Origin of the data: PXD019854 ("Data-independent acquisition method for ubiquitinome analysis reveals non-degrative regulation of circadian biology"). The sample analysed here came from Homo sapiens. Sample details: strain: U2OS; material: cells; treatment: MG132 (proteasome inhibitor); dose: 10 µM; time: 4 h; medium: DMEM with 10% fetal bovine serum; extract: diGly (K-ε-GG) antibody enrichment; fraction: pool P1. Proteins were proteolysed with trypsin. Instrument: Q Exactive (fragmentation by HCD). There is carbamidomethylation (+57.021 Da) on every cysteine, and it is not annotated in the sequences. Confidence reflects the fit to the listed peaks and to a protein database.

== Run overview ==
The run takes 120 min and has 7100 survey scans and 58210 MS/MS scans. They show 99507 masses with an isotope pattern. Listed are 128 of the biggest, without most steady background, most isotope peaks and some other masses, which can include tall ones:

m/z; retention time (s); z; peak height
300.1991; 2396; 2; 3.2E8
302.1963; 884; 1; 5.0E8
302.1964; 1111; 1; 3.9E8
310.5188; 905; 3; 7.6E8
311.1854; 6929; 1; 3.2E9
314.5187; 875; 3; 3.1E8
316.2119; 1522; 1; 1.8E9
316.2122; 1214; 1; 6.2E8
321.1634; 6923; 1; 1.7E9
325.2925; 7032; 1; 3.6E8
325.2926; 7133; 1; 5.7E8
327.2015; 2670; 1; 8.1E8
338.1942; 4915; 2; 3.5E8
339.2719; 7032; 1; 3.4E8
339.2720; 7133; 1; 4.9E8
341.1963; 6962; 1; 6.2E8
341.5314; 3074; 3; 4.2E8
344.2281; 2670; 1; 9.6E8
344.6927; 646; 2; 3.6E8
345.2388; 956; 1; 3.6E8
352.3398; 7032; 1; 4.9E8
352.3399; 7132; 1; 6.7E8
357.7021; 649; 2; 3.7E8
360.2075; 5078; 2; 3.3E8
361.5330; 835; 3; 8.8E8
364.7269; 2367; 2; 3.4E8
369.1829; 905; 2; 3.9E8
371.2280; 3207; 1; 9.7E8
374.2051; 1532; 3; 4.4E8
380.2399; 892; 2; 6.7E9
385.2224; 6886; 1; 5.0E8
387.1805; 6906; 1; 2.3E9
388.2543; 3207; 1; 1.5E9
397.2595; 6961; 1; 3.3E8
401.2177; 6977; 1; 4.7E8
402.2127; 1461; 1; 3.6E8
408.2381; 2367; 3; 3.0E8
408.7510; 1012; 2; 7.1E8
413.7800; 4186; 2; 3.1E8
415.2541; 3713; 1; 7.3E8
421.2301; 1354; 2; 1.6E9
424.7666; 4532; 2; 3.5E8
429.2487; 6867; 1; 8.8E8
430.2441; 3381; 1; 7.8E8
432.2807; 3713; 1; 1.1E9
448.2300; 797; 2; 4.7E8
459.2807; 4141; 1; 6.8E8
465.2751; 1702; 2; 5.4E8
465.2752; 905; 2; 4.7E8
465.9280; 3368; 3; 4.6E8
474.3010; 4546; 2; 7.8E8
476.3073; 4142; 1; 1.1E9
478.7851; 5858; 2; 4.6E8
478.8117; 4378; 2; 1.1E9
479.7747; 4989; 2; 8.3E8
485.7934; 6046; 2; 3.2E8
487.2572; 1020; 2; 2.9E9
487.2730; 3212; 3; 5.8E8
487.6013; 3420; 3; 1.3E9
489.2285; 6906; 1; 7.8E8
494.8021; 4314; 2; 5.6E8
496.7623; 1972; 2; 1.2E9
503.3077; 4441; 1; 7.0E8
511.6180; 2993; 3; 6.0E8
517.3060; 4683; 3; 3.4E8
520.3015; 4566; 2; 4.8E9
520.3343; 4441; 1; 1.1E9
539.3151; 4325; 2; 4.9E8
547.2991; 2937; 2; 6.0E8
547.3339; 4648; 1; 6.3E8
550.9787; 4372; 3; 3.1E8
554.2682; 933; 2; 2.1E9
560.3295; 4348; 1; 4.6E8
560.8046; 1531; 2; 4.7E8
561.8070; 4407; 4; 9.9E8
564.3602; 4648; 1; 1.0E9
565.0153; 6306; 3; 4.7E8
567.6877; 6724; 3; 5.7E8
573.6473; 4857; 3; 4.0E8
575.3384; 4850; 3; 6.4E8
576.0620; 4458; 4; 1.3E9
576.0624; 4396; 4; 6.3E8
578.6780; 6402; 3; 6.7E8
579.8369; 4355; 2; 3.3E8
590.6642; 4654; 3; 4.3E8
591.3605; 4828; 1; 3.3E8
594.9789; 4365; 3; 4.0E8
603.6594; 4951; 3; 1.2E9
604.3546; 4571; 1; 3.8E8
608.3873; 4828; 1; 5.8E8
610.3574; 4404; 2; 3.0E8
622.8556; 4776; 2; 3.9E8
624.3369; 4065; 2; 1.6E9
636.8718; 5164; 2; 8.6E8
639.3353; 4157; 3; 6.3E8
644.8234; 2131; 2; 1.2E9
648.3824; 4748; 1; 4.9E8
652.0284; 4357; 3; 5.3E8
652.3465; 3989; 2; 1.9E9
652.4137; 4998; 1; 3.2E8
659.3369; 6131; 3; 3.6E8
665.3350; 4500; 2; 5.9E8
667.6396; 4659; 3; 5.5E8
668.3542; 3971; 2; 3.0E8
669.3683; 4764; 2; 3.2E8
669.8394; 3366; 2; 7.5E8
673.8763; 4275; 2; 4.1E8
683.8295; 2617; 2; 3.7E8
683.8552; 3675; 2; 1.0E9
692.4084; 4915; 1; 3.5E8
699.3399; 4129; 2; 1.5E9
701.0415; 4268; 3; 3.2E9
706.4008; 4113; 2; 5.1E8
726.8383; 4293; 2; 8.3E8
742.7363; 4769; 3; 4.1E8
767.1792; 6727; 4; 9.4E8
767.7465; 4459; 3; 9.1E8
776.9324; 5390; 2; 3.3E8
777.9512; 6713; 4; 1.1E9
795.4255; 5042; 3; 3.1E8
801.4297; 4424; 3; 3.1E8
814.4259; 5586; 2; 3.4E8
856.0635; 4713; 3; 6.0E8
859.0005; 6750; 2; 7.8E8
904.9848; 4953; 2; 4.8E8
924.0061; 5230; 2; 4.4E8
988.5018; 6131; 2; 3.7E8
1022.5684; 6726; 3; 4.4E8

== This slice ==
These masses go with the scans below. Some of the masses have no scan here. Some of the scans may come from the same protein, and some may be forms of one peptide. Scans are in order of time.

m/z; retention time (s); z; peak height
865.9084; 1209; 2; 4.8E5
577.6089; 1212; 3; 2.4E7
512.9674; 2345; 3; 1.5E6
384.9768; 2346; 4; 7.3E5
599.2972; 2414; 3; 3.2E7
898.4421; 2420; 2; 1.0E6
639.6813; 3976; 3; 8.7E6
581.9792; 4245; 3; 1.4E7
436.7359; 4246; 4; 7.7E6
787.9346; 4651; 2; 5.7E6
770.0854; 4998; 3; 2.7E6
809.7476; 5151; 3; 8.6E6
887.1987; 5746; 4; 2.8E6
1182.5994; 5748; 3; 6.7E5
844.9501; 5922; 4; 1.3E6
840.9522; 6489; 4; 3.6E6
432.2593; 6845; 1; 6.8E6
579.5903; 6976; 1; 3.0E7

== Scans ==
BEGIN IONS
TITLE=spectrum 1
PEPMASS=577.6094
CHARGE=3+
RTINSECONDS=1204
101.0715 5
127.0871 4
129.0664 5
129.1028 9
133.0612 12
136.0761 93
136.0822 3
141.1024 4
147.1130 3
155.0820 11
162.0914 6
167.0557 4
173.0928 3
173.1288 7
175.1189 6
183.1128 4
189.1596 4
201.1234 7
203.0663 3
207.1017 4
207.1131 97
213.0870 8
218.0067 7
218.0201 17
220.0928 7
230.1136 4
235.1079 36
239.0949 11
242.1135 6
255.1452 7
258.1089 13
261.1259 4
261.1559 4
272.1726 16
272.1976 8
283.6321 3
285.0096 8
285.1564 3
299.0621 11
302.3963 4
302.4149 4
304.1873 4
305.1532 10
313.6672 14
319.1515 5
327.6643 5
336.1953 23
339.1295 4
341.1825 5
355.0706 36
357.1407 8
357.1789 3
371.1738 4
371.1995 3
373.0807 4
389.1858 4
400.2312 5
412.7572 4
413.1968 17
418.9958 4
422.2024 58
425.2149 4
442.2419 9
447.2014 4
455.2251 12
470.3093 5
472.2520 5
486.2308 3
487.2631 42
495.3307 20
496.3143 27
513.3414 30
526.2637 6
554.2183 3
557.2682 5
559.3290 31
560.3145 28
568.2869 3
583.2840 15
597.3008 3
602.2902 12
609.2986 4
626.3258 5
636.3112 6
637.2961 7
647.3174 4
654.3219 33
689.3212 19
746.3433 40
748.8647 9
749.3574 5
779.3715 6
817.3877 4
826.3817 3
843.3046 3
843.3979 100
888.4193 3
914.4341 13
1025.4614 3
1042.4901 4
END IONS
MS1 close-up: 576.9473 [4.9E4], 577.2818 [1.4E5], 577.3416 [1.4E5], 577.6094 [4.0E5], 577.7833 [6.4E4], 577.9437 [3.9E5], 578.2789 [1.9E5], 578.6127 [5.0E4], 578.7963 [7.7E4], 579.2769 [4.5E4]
Sequence: YAPDK[+114.0429]QAPGSDSQPR (99%)
Source protein: Sphingomyelin phosphodiesterase 4 (SMPD4, Q9NXE4)
Explained peaks: 843.3979 y8, 207.1131 a2, 136.0761 imm(Y), 422.2024 y8(2+), 487.2631 y4, 746.3433 y7, 235.1079 b2, 654.3219 int PDK[+114.0429]QA, 689.3212 b5, 413.1968 y8-18(2+), 272.1726 y2, 583.2840 int PDK[+114.0429]Q, 914.4341 y9, 455.2251 int PDK[+114.0429], 602.2902 y5, 155.0820 int PG, 442.2419 int K[+114.0429]QA, 748.8647 y13(2+), 357.1407 int PGSD, 213.0870 int PD, 255.1452 y2-17, 526.2637 int APDK[+114.0429], 175.1189 y1, 242.1135 int PGS, 557.2682 int DK[+114.0429]QA, 400.2312 y3, 101.0715 imm(Q), 1042.4901 b9, 817.3877 b6, 127.0871 int PG-28, 1025.4614 b9-17, 486.2308 int DK[+114.0429]Q, 888.4193 b7, 203.0663 int SD

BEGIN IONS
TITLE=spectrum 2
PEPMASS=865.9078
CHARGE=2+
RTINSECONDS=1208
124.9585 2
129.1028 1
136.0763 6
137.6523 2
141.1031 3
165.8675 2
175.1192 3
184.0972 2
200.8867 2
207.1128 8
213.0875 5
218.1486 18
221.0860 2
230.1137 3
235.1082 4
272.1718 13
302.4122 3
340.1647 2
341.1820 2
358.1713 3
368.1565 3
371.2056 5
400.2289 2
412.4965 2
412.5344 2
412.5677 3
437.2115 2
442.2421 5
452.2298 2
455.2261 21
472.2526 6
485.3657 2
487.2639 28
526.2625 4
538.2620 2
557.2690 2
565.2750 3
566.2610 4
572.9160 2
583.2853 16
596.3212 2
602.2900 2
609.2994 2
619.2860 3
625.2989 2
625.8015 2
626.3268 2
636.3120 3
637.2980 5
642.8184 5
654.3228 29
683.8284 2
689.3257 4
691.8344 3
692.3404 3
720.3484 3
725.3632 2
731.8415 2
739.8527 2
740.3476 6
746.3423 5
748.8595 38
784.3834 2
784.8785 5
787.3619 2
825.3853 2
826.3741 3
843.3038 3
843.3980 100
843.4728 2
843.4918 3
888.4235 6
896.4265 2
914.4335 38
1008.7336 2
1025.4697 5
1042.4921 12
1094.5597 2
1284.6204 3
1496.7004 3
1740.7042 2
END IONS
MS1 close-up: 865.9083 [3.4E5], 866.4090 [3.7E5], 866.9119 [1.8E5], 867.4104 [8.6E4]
Same neutral mass as scan 1, in a different charge state and at about the same time. Shared peaks include that scan's y2, y3, y4, y5, y7, y8, y9 and y13(2+).
Sequence: YAPDK[+114.0429]QAPGSDSQPR (99%)
Source protein: Sphingomyelin phosphodiesterase 4 (SMPD4, Q9NXE4)
Explained peaks: 843.3980 y8, 748.8595 y13(2+), 914.4335 y9, 654.3228 int PDK[+114.0429]QA, 487.2639 y4, 455.2261 int PDK[+114.0429], 583.2853 int PDK[+114.0429]Q, 272.1718 y2, 1042.4921 b9, 207.1128 a2, 740.3476 y13-17(2+), 136.0763 imm(Y), 888.4235 b7, 442.2421 int K[+114.0429]QA, 1025.4697 b9-17, 642.8184 y11(2+), 746.3423 y7, 371.2056 int K[+114.0429]Q, 213.0875 int PD, 526.2625 int APDK[+114.0429], 235.1082 b2, 689.3257 b5, 565.2750 b10(2+), 1284.6204 y11, 175.1192 y1, 358.1713 int DK[+114.0429], 826.3741 y8-17, 1496.7004 y13, 602.2900 y5, 739.8527 y13-18(2+), 896.4265 y9-18, 825.3853 y8-18, 557.2690 int DK[+114.0429]QA, 784.3834 y14(2+), 400.2289 y3

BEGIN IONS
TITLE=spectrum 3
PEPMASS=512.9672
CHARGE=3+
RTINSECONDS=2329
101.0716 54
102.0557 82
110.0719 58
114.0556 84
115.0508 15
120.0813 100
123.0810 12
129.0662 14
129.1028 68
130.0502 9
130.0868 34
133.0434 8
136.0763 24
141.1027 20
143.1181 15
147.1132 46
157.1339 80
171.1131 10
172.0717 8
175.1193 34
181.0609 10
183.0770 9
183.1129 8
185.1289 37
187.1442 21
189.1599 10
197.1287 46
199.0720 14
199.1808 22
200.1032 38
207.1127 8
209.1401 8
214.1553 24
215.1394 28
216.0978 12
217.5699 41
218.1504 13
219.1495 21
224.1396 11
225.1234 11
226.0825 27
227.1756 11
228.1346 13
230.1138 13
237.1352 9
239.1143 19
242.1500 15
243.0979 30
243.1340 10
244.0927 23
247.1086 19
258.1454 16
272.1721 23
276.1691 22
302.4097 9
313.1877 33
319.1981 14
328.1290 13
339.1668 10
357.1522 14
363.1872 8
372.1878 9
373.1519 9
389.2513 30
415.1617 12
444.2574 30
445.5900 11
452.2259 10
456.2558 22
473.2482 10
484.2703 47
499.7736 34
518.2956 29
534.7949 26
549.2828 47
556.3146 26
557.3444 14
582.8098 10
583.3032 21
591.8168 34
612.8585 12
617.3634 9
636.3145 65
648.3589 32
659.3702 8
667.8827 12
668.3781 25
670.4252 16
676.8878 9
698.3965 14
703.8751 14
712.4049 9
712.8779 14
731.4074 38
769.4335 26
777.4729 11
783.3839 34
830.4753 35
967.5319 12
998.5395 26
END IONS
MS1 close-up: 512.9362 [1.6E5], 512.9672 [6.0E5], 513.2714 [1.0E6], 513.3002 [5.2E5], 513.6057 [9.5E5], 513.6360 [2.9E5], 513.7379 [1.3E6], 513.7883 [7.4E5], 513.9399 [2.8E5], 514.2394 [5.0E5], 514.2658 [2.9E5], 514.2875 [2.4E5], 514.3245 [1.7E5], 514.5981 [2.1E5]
Sequence: LAQLITQAK[+114.0429]HTAK (99%)
Source protein: Sphingomyelin phosphodiesterase 4 (SMPD4, Q9NXE4)
Explained peaks: 157.1339 a2, 129.1028 y1-18, 110.0719 imm(H), 101.0716 imm(Q), 147.1132 y1, 185.1289 b2, 130.0868 y1-17, 499.7736 y8(2+), 313.1877 b3, 556.3146 y9(2+), 769.4335 y6, 998.5395 y8, 668.3781 y11-17(2+), 456.2558 y4, 319.1981 y3, 698.3965 y5, 218.1504 y2, 667.8827 y11-18(2+), 612.8585 y10(2+), 712.4049 y12(2+), 676.8878 y11(2+)

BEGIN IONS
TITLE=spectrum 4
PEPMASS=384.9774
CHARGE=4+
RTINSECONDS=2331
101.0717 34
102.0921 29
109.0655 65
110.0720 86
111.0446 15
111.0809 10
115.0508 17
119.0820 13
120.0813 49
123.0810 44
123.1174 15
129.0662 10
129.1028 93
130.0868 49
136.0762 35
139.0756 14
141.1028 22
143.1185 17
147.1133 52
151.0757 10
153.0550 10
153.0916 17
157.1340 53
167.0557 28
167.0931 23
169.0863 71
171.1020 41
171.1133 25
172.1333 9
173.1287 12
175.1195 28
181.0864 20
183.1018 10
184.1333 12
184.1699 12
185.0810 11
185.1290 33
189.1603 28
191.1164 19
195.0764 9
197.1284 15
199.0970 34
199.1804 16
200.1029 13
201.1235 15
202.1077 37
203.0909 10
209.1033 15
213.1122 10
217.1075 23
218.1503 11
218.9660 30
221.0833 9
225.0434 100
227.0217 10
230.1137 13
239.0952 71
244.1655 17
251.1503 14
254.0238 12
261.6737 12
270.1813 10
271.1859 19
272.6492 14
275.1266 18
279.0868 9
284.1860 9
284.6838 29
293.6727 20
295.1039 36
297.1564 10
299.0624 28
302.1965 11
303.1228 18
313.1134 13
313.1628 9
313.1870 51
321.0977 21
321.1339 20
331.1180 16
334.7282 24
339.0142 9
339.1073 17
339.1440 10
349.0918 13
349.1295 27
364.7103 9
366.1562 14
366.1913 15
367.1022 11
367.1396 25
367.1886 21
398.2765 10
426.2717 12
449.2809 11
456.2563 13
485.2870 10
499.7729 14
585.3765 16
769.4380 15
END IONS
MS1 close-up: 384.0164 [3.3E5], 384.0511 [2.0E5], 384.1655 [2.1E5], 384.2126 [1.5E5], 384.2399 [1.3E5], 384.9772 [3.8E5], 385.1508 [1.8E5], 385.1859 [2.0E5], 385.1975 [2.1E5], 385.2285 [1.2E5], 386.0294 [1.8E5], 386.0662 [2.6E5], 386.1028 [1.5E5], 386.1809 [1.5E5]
The same neutral mass as scan 3, at another charge and at about the same time. The peaks in common include that scan's b2, b3, y1, y2, y4, y6 and y8(2+).
Sequence: LAQLITQAK[+114.0429]HTAK (99%)
Source protein: Sphingomyelin phosphodiesterase 4 (SMPD4, Q9NXE4)
Explained peaks: 129.1028 y1-18, 110.0720 imm(H), 157.1340 a2, 147.1133 y1, 313.1870 b3, 130.0868 y1-17, 101.0717 imm(Q), 185.1290 b2, 201.1235 y2-17, 769.4380 y6, 499.7729 y8(2+), 456.2563 y4, 426.2717 b4, 218.1503 y2, 398.2765 a4

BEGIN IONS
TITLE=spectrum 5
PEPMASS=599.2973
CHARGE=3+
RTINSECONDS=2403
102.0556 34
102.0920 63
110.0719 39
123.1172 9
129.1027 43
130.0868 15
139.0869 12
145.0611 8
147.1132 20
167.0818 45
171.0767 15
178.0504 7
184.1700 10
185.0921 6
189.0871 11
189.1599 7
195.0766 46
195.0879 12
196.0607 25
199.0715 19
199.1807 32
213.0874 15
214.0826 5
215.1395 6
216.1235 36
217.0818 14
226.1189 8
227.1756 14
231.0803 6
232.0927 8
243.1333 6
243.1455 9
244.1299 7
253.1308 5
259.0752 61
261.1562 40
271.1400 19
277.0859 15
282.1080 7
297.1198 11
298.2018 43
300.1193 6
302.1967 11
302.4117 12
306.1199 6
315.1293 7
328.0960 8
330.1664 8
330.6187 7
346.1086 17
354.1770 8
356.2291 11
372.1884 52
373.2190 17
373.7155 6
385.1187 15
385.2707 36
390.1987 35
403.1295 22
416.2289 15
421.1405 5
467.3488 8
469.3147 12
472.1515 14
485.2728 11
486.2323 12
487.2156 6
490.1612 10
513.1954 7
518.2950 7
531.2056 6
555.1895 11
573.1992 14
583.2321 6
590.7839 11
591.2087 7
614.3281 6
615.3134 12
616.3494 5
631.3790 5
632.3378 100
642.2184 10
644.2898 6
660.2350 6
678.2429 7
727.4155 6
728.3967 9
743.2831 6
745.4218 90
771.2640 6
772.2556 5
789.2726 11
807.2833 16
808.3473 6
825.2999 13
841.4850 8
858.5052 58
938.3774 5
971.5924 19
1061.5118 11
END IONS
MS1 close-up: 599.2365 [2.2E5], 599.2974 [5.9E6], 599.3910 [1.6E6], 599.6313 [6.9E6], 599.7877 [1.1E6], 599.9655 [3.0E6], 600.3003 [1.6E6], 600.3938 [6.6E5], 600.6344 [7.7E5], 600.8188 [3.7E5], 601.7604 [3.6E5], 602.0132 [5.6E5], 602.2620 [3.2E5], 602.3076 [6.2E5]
Sequence: EM[+15.9949]SGSTSELLIK[+114.0429]ENK (99%)
Source protein: E3 ubiquitin-protein ligase RAD18 (RAD18, Q9NS91)
Explained peaks: 632.3378 y4, 745.4218 y5, 259.0752 b2-18, 858.5052 y6, 372.1884 y3-18, 129.1027 y1-18, 261.1562 y2, 390.1987 y3, 102.0556 a1, 199.1807 int LL-28, 403.1295 b4-18, 147.1132 y1, 199.0715 int SE-18, 971.5924 y7, 373.2190 y5(2+), 346.1086 b3-18, 807.2833 b8-18, 277.0859 b2, 171.0767 int ST-18, 213.0874 b2-64, 130.0868 y1-17, 227.1756 int LL, 217.0818 int SE, 825.2999 b8, 486.2323 int K[+114.0429]EN, 615.3134 y4-17, 469.3147 int LIK[+114.0429], 356.2291 int IK[+114.0429], 189.0871 int ST, 485.2728 int IK[+114.0429]E, 490.1612 b5-18, 728.3967 y5-17, 243.1455 y2-18, 145.0611 int SG, 841.4850 y6-17, 330.1664 int SEL, 232.0927 int SGS, 591.2087 b6-18, 244.1299 y2-17, 678.2429 b7-18, 614.3281 y4-18, 215.1395 int EL-28, 300.1193 b3-64, 727.4155 y5-18, 243.1333 int EL, 938.3774 b9, 421.1405 b4, 214.0826 int SGS-18

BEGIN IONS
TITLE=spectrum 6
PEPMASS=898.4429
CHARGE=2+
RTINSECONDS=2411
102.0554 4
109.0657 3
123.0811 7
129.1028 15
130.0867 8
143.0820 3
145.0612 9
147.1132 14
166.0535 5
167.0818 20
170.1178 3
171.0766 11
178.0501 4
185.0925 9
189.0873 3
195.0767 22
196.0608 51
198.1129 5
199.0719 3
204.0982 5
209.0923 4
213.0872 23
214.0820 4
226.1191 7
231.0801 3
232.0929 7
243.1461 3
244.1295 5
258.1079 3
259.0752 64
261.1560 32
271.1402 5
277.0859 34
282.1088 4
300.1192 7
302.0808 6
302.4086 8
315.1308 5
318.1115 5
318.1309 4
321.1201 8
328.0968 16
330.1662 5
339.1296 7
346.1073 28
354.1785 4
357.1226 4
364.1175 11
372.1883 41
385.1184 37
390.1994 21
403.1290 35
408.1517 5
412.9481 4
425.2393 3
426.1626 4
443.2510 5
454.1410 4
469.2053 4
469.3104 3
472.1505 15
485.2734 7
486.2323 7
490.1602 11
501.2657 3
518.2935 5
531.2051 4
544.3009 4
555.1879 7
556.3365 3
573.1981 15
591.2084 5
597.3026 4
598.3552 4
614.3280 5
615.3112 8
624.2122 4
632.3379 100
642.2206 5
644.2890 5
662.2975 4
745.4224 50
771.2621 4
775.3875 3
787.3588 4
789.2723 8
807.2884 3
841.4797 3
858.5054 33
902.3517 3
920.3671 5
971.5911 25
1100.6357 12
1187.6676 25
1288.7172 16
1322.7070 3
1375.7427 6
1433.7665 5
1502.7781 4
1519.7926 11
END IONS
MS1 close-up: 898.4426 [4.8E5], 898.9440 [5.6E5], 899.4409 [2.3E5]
The same neutral mass as scan 5, in a different charge state and at about the same time. Shared peaks include scan 5's b2, y1, y2, y3, y4, y5, y6 and y7.
Sequence: EM[+15.9949]SGSTSELLIK[+114.0429]ENK (99%)
Source protein: E3 ubiquitin-protein ligase RAD18 (RAD18, Q9NS91)
Explained peaks: 632.3379 y4, 259.0752 b2-18, 745.4224 y5, 372.1883 y3-18, 403.1290 b4-18, 277.0859 b2, 858.5054 y6, 261.1560 y2, 346.1073 b3-18, 971.5911 y7, 1187.6676 y9, 213.0872 b2-64, 390.1994 y3, 1288.7172 y10, 129.1028 y1-18, 147.1132 y1, 1100.6357 y8, 1519.7926 y13, 490.1602 b5-18, 171.0766 int ST-18, 364.1175 b3, 145.0612 int SG, 130.0867 y1-17, 615.3112 y4-17, 486.2323 int K[+114.0429]EN, 300.1192 b3-64, 232.0929 int SGS, 485.2734 int IK[+114.0429]E, 1375.7427 y11, 591.2084 b6-18, 443.2510 int SELL, 920.3671 b9-18, 244.1295 y2-17, 330.1662 int SEL, 614.3280 y4-18, 102.0554 a1, 214.0820 int SGS-18, 1502.7781 y13-17, 598.3552 int LIK[+114.0429]E, 318.1309 int TSE, 807.2884 b8-18, 243.1461 y2-18, 841.4797 y6-17, 189.0873 int ST

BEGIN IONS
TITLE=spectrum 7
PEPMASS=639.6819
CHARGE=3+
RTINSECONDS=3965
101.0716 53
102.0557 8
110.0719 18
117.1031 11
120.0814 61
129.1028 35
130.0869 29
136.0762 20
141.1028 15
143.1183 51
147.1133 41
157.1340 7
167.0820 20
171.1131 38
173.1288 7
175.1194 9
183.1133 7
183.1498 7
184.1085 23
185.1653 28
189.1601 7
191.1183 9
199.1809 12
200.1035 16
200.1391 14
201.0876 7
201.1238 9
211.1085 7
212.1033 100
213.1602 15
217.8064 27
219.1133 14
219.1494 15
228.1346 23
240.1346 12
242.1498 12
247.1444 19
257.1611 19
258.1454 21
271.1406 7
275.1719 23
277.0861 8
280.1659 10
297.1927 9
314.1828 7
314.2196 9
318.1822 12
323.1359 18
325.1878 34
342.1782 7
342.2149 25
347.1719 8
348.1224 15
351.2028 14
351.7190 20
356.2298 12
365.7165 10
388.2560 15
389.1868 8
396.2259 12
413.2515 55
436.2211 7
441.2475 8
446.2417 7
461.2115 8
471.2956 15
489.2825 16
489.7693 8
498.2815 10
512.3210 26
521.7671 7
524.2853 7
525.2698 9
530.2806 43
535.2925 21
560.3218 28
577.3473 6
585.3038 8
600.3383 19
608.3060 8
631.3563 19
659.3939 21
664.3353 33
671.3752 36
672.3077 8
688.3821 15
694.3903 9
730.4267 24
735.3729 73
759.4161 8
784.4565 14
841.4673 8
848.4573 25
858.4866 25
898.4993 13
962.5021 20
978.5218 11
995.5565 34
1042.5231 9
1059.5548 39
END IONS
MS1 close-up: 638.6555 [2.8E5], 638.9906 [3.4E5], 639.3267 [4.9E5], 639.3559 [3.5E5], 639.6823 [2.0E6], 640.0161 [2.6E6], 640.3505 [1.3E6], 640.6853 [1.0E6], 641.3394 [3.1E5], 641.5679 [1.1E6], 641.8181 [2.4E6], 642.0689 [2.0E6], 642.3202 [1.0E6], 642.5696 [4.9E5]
Sequence: VAK[+114.0429]VFAQPNLAEM[+15.9949]IQK (99%)
Source protein: Sphingomyelin phosphodiesterase 4 (SMPD4, Q9NXE4)
Explained peaks: 735.3729 y6, 120.0814 imm(F), 413.2515 b3, 101.0716 imm(Q), 143.1183 a2, 530.2806 y9(2+), 147.1133 y1, 1059.5548 y9, 171.1131 b2, 671.3752 y6-64, 129.1028 y1-18, 325.1878 int PNL, 995.5565 y9-64, 664.3353 y5, 130.0869 y1-17, 560.3218 int AK[+114.0429]VF, 512.3210 b4, 848.4573 y7, 858.4866 b7, 730.4267 b6, 275.1719 y2, 258.1454 y2-17, 535.2925 y4, 659.3939 b5, 962.5021 y8, 600.3383 y5-64, 257.1611 y2-18, 489.2825 int K[+114.0429]VF, 388.2560 y3, 348.1224 int AEM[+15.9949], 471.2956 y4-64, 784.4565 y7-64, 898.4993 y8-64, 396.2259 b3-17, 318.1822 int VFA, 498.2815 y9-64(2+), 365.7165 b6(2+), 525.2698 int PNLAE, 1042.5231 y9-17, 585.3038 y10-18(2+), 461.2115 int LAEM[+15.9949], 672.3077 int PNLAEM[+15.9949], 841.4673 b7-17, 389.1868 int M[+15.9949]IQ, 347.1719 int FAQ, 102.0557 imm(E), 521.7671 y9-17(2+), 446.2417 int VFAQ

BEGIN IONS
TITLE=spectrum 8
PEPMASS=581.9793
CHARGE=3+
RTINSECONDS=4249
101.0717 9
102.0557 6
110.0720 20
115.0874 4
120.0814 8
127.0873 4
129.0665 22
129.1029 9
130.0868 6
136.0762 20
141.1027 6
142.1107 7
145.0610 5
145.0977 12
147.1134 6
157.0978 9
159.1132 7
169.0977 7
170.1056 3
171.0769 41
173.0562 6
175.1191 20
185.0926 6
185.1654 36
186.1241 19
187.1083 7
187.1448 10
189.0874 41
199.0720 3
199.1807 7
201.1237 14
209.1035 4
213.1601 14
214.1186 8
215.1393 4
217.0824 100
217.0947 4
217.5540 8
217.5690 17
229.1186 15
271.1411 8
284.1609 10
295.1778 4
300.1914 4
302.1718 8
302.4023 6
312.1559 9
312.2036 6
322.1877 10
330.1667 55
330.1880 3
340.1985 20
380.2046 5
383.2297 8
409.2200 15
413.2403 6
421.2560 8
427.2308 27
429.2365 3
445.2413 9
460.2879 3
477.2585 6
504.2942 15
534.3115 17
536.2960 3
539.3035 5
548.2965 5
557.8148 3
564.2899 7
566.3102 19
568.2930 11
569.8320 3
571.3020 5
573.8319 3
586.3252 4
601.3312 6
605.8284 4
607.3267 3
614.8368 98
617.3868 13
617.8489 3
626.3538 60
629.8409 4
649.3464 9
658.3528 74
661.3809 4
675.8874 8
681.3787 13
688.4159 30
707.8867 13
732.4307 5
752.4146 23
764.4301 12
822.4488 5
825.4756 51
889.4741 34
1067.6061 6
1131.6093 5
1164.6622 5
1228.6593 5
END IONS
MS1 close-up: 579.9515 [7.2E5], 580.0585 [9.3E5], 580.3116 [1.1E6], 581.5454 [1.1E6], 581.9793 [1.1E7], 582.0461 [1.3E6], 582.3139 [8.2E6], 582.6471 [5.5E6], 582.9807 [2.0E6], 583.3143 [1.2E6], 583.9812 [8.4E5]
Sequence: TDLVSPK[+114.0429]HALM[+15.9949]VFR (99%)
Source protein: Sphingomyelin phosphodiesterase 4 (SMPD4, Q9NXE4)
Explained peaks: 217.0824 b2, 614.8368 y9(2+), 658.3528 y10(2+), 626.3538 y10-64(2+), 330.1667 b3, 825.4756 y7-64, 189.0874 a2, 185.1654 int LV-28, 889.4741 y7, 688.4159 y6-64, 427.2308 int SPK[+114.0429], 752.4146 y6, 175.1191 y1, 110.0720 imm(H), 340.1985 int PK[+114.0429], 566.3102 y8(2+), 534.3115 y8-64(2+), 409.2200 int SPK[+114.0429]-18, 229.1186 int DL, 504.2942 y4-64, 201.1237 int DL-28, 213.1601 int LV, 681.3787 y5, 707.8867 y11(2+), 764.4301 y12(2+), 568.2930 y4, 322.1877 y2, 284.1609 int VSP, 157.0978 int SP-28, 312.1559 b3-18, 649.3464 y10-18(2+), 445.2413 y7(2+), 302.1718 a3, 421.2560 y3, 120.0814 imm(F), 675.8874 y11-64(2+), 169.0977 int VS-18, 159.1132 int VS-28, 564.2899 int SPK[+114.0429]H, 187.1083 int VS, 413.2403 y7-64(2+), 312.2036 int PK[+114.0429]-28, 477.2585 int PK[+114.0429]H, 185.0926 int SP, 380.2046 int K[+114.0429]H, 548.2965 y13(3+), 732.4307 y12-64(2+), 1164.6622 y9-64, 1228.6593 y9, 1131.6093 y8, 209.1035 int HA, 661.3809 int PK[+114.0429]HAL, 300.1914 int LVS, 199.0720 b2-18, 429.2365 b4

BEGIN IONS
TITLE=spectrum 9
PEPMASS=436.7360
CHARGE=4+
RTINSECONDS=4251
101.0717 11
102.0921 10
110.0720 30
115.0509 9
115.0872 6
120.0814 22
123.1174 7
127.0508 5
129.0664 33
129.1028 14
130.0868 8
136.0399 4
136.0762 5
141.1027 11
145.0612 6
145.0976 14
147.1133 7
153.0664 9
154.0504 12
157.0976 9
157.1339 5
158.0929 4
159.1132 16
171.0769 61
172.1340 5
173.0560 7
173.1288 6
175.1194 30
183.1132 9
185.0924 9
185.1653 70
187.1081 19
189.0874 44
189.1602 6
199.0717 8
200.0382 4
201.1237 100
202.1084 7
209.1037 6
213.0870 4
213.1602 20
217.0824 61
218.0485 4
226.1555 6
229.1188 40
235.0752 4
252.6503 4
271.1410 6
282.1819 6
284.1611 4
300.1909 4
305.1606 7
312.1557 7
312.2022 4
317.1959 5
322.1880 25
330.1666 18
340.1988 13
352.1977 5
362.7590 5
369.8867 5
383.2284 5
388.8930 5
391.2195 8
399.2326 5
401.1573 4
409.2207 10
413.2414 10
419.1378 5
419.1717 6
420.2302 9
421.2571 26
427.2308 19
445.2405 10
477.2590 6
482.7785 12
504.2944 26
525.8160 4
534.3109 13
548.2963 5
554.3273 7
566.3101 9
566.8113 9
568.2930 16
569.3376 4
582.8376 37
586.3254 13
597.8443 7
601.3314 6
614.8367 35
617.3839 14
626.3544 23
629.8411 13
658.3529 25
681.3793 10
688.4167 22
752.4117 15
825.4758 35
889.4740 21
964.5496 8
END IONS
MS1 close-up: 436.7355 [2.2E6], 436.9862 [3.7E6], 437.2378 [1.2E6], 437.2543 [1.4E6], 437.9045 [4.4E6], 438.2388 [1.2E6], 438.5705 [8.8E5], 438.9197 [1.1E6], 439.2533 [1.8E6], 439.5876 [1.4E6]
Same neutral mass as scan 8, at another charge and at about the same time. Shared peaks include that scan's y5, y6, y7, y7(2+), y8(2+), y9(2+), y10(2+) and y13(3+).
Sequence: TDLVSPK[+114.0429]HALM[+15.9949]VFR (99%)
Source protein: Sphingomyelin phosphodiesterase 4 (SMPD4, Q9NXE4)
Explained peaks: 217.0824 b2, 189.0874 a2, 582.8376 y9-64(2+), 825.4758 y7-64, 614.8367 y9(2+), 175.1194 y1, 110.0720 imm(H), 421.2571 y3, 504.2944 y4-64, 658.3529 y10(2+), 322.1880 y2, 626.3544 y10-64(2+), 688.4167 y6-64, 120.0814 imm(F), 889.4740 y7, 427.2308 int SPK[+114.0429], 330.1666 b3, 568.2930 y4, 752.4117 y6, 534.3109 y8-64(2+), 681.3793 y5, 409.2207 int SPK[+114.0429]-18, 445.2405 y7(2+), 413.2414 y7-64(2+), 566.8113 y8(2+) iso1, 566.3101 y8(2+), 199.0717 b2-18, 312.1557 b3-18, 305.1606 y2-17, 477.2590 int PK[+114.0429]H, 282.1819 int LVS-18, 548.2963 y13(3+), 300.1909 int LVS, 284.1611 int VSP, 158.0929 y1-17

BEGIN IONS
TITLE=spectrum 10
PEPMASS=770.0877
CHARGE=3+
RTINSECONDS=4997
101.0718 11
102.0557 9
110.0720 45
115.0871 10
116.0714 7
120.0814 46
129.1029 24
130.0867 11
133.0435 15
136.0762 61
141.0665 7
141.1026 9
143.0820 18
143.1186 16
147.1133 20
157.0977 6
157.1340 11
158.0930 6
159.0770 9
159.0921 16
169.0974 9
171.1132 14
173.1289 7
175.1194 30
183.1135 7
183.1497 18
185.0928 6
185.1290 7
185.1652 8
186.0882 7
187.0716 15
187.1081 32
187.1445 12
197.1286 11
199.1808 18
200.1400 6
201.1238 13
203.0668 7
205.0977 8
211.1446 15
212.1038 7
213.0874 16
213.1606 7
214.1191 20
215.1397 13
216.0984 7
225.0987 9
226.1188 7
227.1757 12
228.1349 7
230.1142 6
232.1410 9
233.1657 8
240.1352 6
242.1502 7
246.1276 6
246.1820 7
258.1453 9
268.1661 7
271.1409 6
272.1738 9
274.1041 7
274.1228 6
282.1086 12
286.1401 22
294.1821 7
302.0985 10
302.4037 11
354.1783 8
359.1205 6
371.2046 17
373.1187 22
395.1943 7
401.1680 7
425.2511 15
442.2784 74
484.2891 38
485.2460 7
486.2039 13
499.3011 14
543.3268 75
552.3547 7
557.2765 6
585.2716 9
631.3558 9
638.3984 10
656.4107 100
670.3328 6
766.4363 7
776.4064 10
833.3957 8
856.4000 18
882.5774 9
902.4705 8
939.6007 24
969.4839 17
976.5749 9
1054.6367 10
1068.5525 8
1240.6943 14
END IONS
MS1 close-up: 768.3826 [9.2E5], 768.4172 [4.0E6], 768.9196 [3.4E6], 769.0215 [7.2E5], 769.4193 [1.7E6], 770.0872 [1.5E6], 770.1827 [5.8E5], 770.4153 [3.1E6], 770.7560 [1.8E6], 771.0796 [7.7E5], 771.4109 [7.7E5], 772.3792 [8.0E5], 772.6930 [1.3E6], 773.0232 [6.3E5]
Sequence: K[+114.0429]QLPDCIVGEDGLILTPLGR (90%)
Source protein: Sphingomyelin phosphodiesterase 4 (SMPD4, Q9NXE4)
Explained peaks: 656.4107 y6, 543.3268 y5, 442.2784 y4, 484.2891 b3, 175.1194 y1, 939.6007 y9, 286.1401 int VGE, 373.1187 int PDC, 856.4000 b6, 371.2046 b2, 969.4839 b7, 133.0435 imm(C(cam)), 425.2511 y4-17, 1240.6943 y12, 486.2039 int LPDC, 101.0718 imm(Q), 1054.6367 y10, 302.0985 int GED, 638.3984 y6-18, 232.1410 y2, 585.2716 int PDCIV, 882.5774 y8, 102.0557 imm(E), 1068.5525 b8, 354.1783 b2-17, 268.1661 int PLG, 485.2460 b7(2+), 401.1680 int VGED, 359.1205 int GEDG, 158.0930 y1-17

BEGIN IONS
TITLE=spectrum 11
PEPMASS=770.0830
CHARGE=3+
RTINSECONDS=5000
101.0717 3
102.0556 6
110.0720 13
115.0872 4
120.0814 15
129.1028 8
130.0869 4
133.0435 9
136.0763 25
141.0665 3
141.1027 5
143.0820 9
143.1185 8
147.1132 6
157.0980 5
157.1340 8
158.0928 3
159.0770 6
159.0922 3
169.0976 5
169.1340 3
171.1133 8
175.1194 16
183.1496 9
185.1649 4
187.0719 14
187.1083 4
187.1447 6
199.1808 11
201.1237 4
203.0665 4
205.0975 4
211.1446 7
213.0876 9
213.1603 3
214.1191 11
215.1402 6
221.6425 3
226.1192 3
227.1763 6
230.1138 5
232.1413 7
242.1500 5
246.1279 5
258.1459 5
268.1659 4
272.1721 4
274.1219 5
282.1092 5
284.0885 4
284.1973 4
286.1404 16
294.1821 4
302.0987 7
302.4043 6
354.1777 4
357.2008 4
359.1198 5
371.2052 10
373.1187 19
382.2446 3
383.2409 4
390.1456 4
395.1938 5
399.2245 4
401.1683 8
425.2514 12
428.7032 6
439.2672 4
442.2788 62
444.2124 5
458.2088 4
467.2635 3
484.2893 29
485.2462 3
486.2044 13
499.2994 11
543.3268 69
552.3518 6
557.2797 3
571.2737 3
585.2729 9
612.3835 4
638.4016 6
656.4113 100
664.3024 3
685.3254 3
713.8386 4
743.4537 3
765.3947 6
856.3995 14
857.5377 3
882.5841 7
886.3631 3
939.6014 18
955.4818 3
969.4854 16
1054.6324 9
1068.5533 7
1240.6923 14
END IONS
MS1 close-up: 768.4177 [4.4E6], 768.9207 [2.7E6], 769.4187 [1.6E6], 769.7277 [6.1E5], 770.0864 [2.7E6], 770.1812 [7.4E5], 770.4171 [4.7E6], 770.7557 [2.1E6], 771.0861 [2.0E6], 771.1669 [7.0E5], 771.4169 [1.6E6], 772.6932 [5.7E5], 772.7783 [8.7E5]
Same precursor as scan 10 and at about the same time. Recurring here: that scan's y2, y4, y5, y6, y8, y9, y10 and y12.
Sequence: K[+114.0429]QLPDCIVGEDGLILTPLGR (99%)
Source protein: Sphingomyelin phosphodiesterase 4 (SMPD4, Q9NXE4)
Explained peaks: 656.4113 y6, 543.3268 y5, 442.2788 y4, 484.2893 b3, 373.1187 int PDC, 939.6014 y9, 969.4854 b7, 286.1404 int VGE, 175.1194 y1, 856.3995 b6, 1240.6923 y12, 187.0719 int GE, 486.2044 int LPDC, 425.2514 y4-17, 199.1808 int LI-28, 371.2052 b2, 133.0435 imm(C(cam)), 1054.6324 y10, 183.1496 int LP-28, 213.0876 int PD, 585.2729 int PDCIV, 171.1133 int GL, 401.1683 int VGED, 129.1028 int VG-28, 143.1185 int GL-28, 1068.5533 b8, 882.5841 y8, 211.1446 int LP, 232.1413 y2, 302.0987 int GED, 215.1402 int LT, 428.7032 b6(2+), 159.0770 int GE-28, 227.1763 int LI, 187.1447 int LT-28, 102.0556 imm(E), 638.4016 y6-18, 359.1198 int GEDG, 242.1500 int QL, 274.1219 int CI, 246.1279 int CI-28, 157.0980 int VG, 268.1659 int PLG, 713.8386 b12(2+), 284.1973 int GLI, 185.1649 int IV-28, 354.1777 b2-17, 284.0885 int GED-18, 399.2245 int IVGE, 221.6425 y4(2+), 213.1603 int IV, 685.3254 b11(2+), 467.2635 b3-17, 485.2462 b7(2+), 158.0928 y1-17, 101.0717 imm(Q)

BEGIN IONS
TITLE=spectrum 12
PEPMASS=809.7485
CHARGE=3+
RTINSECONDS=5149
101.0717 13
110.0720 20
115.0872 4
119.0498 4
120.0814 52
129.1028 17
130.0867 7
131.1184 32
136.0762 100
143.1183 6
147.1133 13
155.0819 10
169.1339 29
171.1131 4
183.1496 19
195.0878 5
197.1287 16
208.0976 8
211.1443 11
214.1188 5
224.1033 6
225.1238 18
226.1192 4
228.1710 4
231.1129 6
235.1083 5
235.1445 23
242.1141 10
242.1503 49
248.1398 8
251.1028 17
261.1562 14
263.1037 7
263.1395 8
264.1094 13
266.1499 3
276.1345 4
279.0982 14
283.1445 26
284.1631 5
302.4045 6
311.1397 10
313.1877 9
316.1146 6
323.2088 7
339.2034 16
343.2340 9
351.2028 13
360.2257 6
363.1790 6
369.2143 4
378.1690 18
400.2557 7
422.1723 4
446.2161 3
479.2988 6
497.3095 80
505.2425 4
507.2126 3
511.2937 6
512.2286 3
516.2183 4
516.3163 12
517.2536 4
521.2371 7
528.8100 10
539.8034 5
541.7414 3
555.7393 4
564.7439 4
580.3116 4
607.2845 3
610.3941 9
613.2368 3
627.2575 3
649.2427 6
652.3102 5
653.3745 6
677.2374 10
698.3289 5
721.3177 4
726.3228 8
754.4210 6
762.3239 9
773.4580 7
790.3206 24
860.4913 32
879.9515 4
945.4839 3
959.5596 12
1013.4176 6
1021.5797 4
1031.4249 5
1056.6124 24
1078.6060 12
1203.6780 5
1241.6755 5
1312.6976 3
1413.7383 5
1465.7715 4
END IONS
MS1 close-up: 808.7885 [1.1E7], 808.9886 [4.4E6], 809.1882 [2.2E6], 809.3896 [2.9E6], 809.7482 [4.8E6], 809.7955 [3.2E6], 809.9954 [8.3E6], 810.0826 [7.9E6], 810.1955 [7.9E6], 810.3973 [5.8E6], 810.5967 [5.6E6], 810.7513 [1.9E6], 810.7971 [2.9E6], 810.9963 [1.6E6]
Sequence: LQAEDYK[+114.0429]FDFPVSYLPGPVK (99%)
Source protein: Sphingomyelin phosphodiesterase 4 (SMPD4, Q9NXE4)
Explained peaks: 136.0762 imm(Y), 497.3095 y5, 120.0814 imm(F), 242.1503 b2, 860.4913 y8, 169.1339 int PV-28, 1056.6124 y10, 183.1496 int LP-28, 225.1238 b2-17, 129.1028 y1-18, 251.1028 int SY, 197.1287 int PV, 279.0982 int DY, 351.2028 int PGPV, 101.0717 imm(Q), 147.1133 y1, 959.5596 y9, 211.1443 int LP, 528.8100 y10(2+), 155.0819 int PG, 313.1877 b3, 610.3941 y6, 343.2340 y3, 726.3228 b11-17(2+), 773.4580 y7, 130.0867 y1-17, 400.2557 y4, 521.2371 int DYK[+114.0429], 263.1037 int FD, 316.1146 int AED, 235.1083 int FD-28, 1203.6780 y11, 284.1631 int PVS, 652.3102 int K[+114.0429]FDF, 505.2425 int K[+114.0429]FD, 1465.7715 y13, 228.1710 y2-18, 266.1499 int PVS-18

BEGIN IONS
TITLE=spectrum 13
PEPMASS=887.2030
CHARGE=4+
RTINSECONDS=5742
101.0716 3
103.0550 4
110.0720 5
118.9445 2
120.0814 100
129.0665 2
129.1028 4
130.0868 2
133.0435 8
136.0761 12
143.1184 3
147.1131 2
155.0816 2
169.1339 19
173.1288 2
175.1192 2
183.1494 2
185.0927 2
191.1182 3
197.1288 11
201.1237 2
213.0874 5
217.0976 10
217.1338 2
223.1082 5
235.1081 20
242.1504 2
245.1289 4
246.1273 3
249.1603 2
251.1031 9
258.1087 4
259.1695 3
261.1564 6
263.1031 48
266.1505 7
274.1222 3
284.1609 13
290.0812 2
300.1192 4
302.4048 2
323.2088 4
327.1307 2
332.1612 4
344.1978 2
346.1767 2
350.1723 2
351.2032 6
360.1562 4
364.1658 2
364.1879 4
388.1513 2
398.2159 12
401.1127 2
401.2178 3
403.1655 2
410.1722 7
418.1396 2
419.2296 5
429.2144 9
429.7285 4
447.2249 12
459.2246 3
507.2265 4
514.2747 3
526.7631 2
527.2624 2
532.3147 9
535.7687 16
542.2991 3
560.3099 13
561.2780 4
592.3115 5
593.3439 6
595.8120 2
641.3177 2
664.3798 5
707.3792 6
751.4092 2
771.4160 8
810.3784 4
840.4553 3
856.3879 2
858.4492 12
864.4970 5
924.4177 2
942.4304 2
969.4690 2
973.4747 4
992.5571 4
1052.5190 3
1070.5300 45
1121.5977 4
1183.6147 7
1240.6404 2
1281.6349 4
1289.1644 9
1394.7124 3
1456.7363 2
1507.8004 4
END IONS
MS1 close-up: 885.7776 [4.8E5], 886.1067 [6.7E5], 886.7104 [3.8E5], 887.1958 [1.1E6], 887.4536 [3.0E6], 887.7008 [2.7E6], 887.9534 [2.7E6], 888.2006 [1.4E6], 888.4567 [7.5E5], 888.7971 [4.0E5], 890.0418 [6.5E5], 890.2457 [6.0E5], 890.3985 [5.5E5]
Sequence: FDFPVSYLPGPVK[+114.0429]ASIQECILPDSPLYHNK (99%)
Source protein: Sphingomyelin phosphodiesterase 4 (SMPD4, Q9NXE4)
Explained peaks: 120.0814 imm(F), 263.1031 b2, 1070.5300 y9, 235.1081 a2, 169.1339 int PV-28, 535.7687 y9(2+), 560.3099 int PVSYL, 284.1609 int PVS, 136.0761 imm(Y), 398.2159 y3, 447.2249 int PVSY, 858.4492 y7, 197.1288 int PV, 251.1031 int SY, 1289.1644 y22(2+), 771.4160 y6, 133.0435 imm(C(cam)), 1183.6147 y10, 266.1505 int PVS-18, 410.1722 b3, 261.1564 y2, 351.2032 int PGPV, 593.3439 int PGPVK[+114.0429], 110.0720 imm(H), 213.0874 int PD, 223.1082 int SY-28, 664.3798 int PGPVK[+114.0429]A, 592.3115 y10(2+), 258.1087 int QE, 300.1192 int PDS, 364.1879 int SYL, 561.2780 y4, 360.1562 int DFP, 332.1612 int VSY-18, 507.2265 b4, 245.1289 int FP, 973.4747 y8, 129.1028 y1-18, 429.7285 y7(2+), 274.1222 int CI, 401.2178 int K[+114.0429]AS, 1052.5190 y9-18, 246.1273 int CI-28, 101.0716 imm(Q), 459.2246 int DFPV, 185.0927 int SP, 527.2624 y9-18(2+) iso1, 217.1338 int FP-28, 201.1237 int SI, 344.1978 int FPV, 350.1723 int VSY, 290.0812 int EC, 242.1504 int IQ, 147.1131 y1, 1240.6404 y21(2+), 418.1396 int QEC, 1456.7363 y12, 856.3879 b7, 969.4690 b8, 130.0868 y1-17, 403.1655 int ECI, 526.7631 y9-18(2+), 155.0816 int PG, 173.1288 int SI-28, 346.1767 int SYL-18

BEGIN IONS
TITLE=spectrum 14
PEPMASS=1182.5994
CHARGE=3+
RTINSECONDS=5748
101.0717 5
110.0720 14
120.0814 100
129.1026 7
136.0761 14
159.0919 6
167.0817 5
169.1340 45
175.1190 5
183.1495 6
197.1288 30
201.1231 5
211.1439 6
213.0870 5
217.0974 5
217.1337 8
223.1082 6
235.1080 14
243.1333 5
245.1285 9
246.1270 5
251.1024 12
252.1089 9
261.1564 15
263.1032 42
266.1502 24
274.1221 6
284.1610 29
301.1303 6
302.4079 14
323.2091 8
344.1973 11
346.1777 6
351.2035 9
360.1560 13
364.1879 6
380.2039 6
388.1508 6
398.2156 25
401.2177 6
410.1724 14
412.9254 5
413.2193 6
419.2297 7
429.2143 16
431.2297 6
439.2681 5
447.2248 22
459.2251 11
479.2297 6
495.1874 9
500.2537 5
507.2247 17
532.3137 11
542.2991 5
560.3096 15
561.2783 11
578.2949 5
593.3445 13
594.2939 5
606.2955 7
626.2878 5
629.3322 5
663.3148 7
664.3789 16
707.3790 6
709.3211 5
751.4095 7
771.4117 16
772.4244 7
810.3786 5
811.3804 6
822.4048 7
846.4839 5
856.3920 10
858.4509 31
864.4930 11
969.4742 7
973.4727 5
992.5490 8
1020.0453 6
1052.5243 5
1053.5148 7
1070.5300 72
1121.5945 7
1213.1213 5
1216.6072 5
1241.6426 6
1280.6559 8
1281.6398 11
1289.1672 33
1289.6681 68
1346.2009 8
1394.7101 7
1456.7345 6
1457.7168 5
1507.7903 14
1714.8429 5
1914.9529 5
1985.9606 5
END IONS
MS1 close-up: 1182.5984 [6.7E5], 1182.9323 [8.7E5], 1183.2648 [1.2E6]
The same neutral mass as scan 13, in a different charge state and at about the same time. The peaks in common include scan 13's y3, y4, y6, y7, y8, y9, y12 and y22(2+).
Sequence: FDFPVSYLPGPVK[+114.0429]ASIQECILPDSPLYHNK (90%)
Source protein: Sphingomyelin phosphodiesterase 4 (SMPD4, Q9NXE4)
Explained peaks: 120.0814 imm(F), 1070.5300 y9, 1289.6681 y22(2+) iso1, 263.1032 b2, 1289.1672 y22(2+), 858.4509 y7, 284.1610 int PVS, 398.2156 y3, 266.1502 int PVS-18, 447.2248 int PVSY, 507.2247 b4, 664.3789 int PGPVK[+114.0429]A, 771.4117 y6, 261.1564 y2, 560.3096 int PVSYL, 110.0720 imm(H), 136.0761 imm(Y), 410.1724 b3, 235.1080 a2, 593.3445 int PGPVK[+114.0429], 360.1560 int DFP, 459.2251 int DFPV, 561.2783 y4, 344.1973 int FPV, 856.3920 b7, 351.2035 int PGPV, 1280.6559 y22-17(2+), 129.1026 y1-18, 606.2955 b5, 969.4742 b8, 1053.5148 y9-17, 1456.7345 y12, 401.2177 int K[+114.0429]AS, 479.2297 a4, 346.1777 int SYL-18, 380.2039 y3-18, 431.2297 int FPVS, 364.1879 int SYL, 973.4727 y8, 439.2681 int PVK[+114.0429], 101.0717 imm(Q), 1052.5243 y9-18, 578.2949 a5

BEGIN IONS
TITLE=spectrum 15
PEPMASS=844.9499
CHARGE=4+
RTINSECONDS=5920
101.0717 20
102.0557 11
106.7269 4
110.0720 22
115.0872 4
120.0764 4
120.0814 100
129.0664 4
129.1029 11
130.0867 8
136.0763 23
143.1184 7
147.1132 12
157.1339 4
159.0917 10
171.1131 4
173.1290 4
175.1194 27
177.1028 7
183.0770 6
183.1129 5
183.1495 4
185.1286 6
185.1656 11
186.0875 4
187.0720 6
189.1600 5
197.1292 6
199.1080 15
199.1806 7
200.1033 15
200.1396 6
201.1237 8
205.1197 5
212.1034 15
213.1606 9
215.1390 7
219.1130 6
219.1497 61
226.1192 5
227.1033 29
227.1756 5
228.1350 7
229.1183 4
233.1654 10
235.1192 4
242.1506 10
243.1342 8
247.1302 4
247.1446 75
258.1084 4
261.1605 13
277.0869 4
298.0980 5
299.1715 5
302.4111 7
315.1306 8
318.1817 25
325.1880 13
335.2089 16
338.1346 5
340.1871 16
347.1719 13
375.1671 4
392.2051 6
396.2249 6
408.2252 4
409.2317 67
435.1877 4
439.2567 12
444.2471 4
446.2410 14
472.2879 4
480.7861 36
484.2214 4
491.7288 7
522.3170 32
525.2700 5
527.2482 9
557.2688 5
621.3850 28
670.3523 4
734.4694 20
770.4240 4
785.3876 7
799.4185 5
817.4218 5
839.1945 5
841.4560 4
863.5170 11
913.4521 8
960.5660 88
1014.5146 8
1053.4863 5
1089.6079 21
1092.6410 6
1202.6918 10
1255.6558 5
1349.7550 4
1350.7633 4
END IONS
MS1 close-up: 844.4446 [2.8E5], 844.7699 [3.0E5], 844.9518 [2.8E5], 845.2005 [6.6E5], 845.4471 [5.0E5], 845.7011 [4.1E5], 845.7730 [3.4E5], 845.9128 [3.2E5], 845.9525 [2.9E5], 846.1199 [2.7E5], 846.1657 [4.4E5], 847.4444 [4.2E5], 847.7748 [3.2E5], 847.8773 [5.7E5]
Sequence: VFAQPNLAEM[+15.9949]IQK[+114.0429]GEQLFLEPELVIPHR (99%)
Source protein: Sphingomyelin phosphodiesterase 4 (SMPD4, Q9NXE4)
Explained peaks: 120.0814 imm(F), 960.5660 y8, 247.1446 b2, 409.2317 y3, 219.1497 a2, 480.7861 y8(2+), 522.3170 y4, 227.1033 int EP, 621.3850 y5, 175.1194 y1, 318.1817 b3, 110.0720 imm(H), 1089.6079 y9, 734.4694 y6, 101.0717 imm(Q), 340.1871 int LEP, 199.1080 int EP-28, 200.1033 int AQ, 212.1034 int PN, 446.2410 b4, 261.1605 int LF, 325.1880 int PNL, 347.1719 int FAQ, 439.2567 int PELV, 102.0557 imm(E), 185.1656 int LV-28, 863.5170 y7, 233.1654 int LF-28, 242.1506 int IQ, 1202.6918 y10, 213.1606 int LV, 315.1306 int GEQ, 1014.5146 b17(2+), 243.1342 int LE, 215.1390 int LE-28, 228.1350 int NL, 396.2249 int PNLA, 219.1130 int FA, 392.2051 y3-17, 185.1286 int LA, 187.0720 int GE, 200.1396 int NL-28, 525.2700 int PNLAE, 205.1197 y3(2+), 557.2688 int QK[+114.0429]GE, 299.1715 int NLA, 226.1192 int QP, 235.1192 int PH, 770.4240 b7, 1350.7633 y11 iso1, 258.1084 int EQ, 1349.7550 y11, 157.1339 int LA-28, 277.0869 int EM[+15.9949], 841.4560 b8

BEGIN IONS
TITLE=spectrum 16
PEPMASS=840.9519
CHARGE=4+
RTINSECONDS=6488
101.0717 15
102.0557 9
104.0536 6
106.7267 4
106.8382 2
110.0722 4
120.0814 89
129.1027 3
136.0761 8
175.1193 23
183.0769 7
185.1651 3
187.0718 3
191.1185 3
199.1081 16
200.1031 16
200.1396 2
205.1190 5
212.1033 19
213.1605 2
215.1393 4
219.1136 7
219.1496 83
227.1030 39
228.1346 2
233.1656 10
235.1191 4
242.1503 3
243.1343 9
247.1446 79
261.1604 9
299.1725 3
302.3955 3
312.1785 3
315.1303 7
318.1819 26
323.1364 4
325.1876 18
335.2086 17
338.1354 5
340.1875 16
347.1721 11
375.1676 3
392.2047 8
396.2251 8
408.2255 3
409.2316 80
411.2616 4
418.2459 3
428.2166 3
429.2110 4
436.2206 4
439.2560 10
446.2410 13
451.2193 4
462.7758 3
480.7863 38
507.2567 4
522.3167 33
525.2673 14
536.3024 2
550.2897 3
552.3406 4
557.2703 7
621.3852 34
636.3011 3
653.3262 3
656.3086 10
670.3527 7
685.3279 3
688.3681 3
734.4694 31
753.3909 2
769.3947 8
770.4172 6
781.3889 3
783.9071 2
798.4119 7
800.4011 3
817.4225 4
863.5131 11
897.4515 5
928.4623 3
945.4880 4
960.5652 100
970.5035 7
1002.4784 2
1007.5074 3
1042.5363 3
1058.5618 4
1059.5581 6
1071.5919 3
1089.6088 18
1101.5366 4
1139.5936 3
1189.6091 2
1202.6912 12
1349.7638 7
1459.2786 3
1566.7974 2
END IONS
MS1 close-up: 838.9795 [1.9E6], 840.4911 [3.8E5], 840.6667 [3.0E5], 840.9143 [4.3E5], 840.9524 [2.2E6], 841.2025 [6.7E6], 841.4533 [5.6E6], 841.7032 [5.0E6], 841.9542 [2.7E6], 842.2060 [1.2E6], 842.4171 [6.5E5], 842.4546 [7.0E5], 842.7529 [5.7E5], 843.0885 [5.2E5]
Against scan 15, this peptide measures about 15.99 Da lighter. Shared peaks include that scan's y5, y6, y7, y8, y8(2+), y9, y10 and y11.
Sequence: VFAQPNLAEMIQK[+114.0429]GEQLFLEPELVIPHR (99%)
Source protein: Sphingomyelin phosphodiesterase 4 (SMPD4, Q9NXE4)
Explained peaks: 960.5652 y8, 120.0814 imm(F), 219.1496 a2, 409.2316 y3, 247.1446 b2, 227.1030 int EP, 480.7863 y8(2+), 621.3852 y5, 522.3167 y4, 734.4694 y6, 318.1819 b3, 175.1193 y1, 212.1033 int PN, 325.1876 int PNL, 1089.6088 y9, 340.1875 int LEP, 200.1031 int AQ, 199.1081 int EP-28, 101.0717 imm(Q), 525.2673 int PNLAE, 446.2410 b4, 1202.6912 y10, 863.5131 y7, 347.1721 int FAQ, 439.2560 int PELV, 656.3086 int PNLAEM, 233.1656 int LF-28, 102.0557 imm(E), 243.1343 int LE, 261.1604 int LF, 392.2047 y3-17, 396.2251 int PNLA, 219.1136 int FA, 970.5035 b9, 315.1303 int GEQ, 557.2703 int QK[+114.0429]GE, 1349.7638 y11, 104.0536 imm(M), 770.4172 b7, 205.1190 y3(2+), 235.1191 int PH, 110.0722 imm(H), 429.2110 b4-17, 1101.5366 b10, 215.1393 int LE-28, 552.3406 int PELVI, 187.0718 int GE, 185.1651 int LV-28, 428.2166 int NLAE, 1071.5919 y9-18, 191.1185 int FA-28, 418.2459 a4, 299.1725 int NLA, 312.1785 y2, 242.1503 int IQ, 213.1605 int LV, 753.3909 b7-17, 536.3024 y9-18(2+), 228.1346 int NL, 783.9071 b13-18(2+), 200.1396 int NL-28

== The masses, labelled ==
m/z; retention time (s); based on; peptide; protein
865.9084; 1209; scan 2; YAPDK[+114.0429]QAPGSDSQPR; SMPD4
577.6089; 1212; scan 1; YAPDK[+114.0429]QAPGSDSQPR; SMPD4
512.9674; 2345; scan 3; LAQLITQAK[+114.0429]HTAK; SMPD4
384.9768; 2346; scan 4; LAQLITQAK[+114.0429]HTAK; SMPD4
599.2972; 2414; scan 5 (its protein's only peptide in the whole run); EM[+15.9949]SGSTSELLIK[+114.0429]ENK; RAD18 (rests on one peptide)
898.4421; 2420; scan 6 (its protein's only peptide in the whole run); EM[+15.9949]SGSTSELLIK[+114.0429]ENK; RAD18 (rests on one peptide)
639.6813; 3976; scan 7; VAK[+114.0429]VFAQPNLAEM[+15.9949]IQK; SMPD4
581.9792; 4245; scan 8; TDLVSPK[+114.0429]HALM[+15.9949]VFR; SMPD4
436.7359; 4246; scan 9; TDLVSPK[+114.0429]HALM[+15.9949]VFR; SMPD4
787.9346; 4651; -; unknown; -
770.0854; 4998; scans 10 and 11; K[+114.0429]QLPDCIVGEDGLILTPLGR; SMPD4
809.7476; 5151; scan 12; LQAEDYK[+114.0429]FDFPVSYLPGPVK; SMPD4
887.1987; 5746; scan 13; FDFPVSYLPGPVK[+114.0429]ASIQECILPDSPLYHNK; SMPD4
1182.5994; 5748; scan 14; FDFPVSYLPGPVK[+114.0429]ASIQECILPDSPLYHNK; SMPD4
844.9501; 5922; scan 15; VFAQPNLAEM[+15.9949]IQK[+114.0429]GEQLFLEPELVIPHR; SMPD4
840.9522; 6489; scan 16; VFAQPNLAEMIQK[+114.0429]GEQLFLEPELVIPHR; SMPD4
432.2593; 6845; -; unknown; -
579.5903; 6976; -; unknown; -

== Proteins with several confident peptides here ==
- Scans 1, 2, 3, 4, 7, 8, 9, 10, 11, 12, 13, 14, 15 and 16: 8 peptides of Sphingomyelin phosphodiesterase 4 (SMPD4, Q9NXE4). These scans cover residues 139-175, 449-463, 494-538, 596-608 and 693-712 of its 866 residues.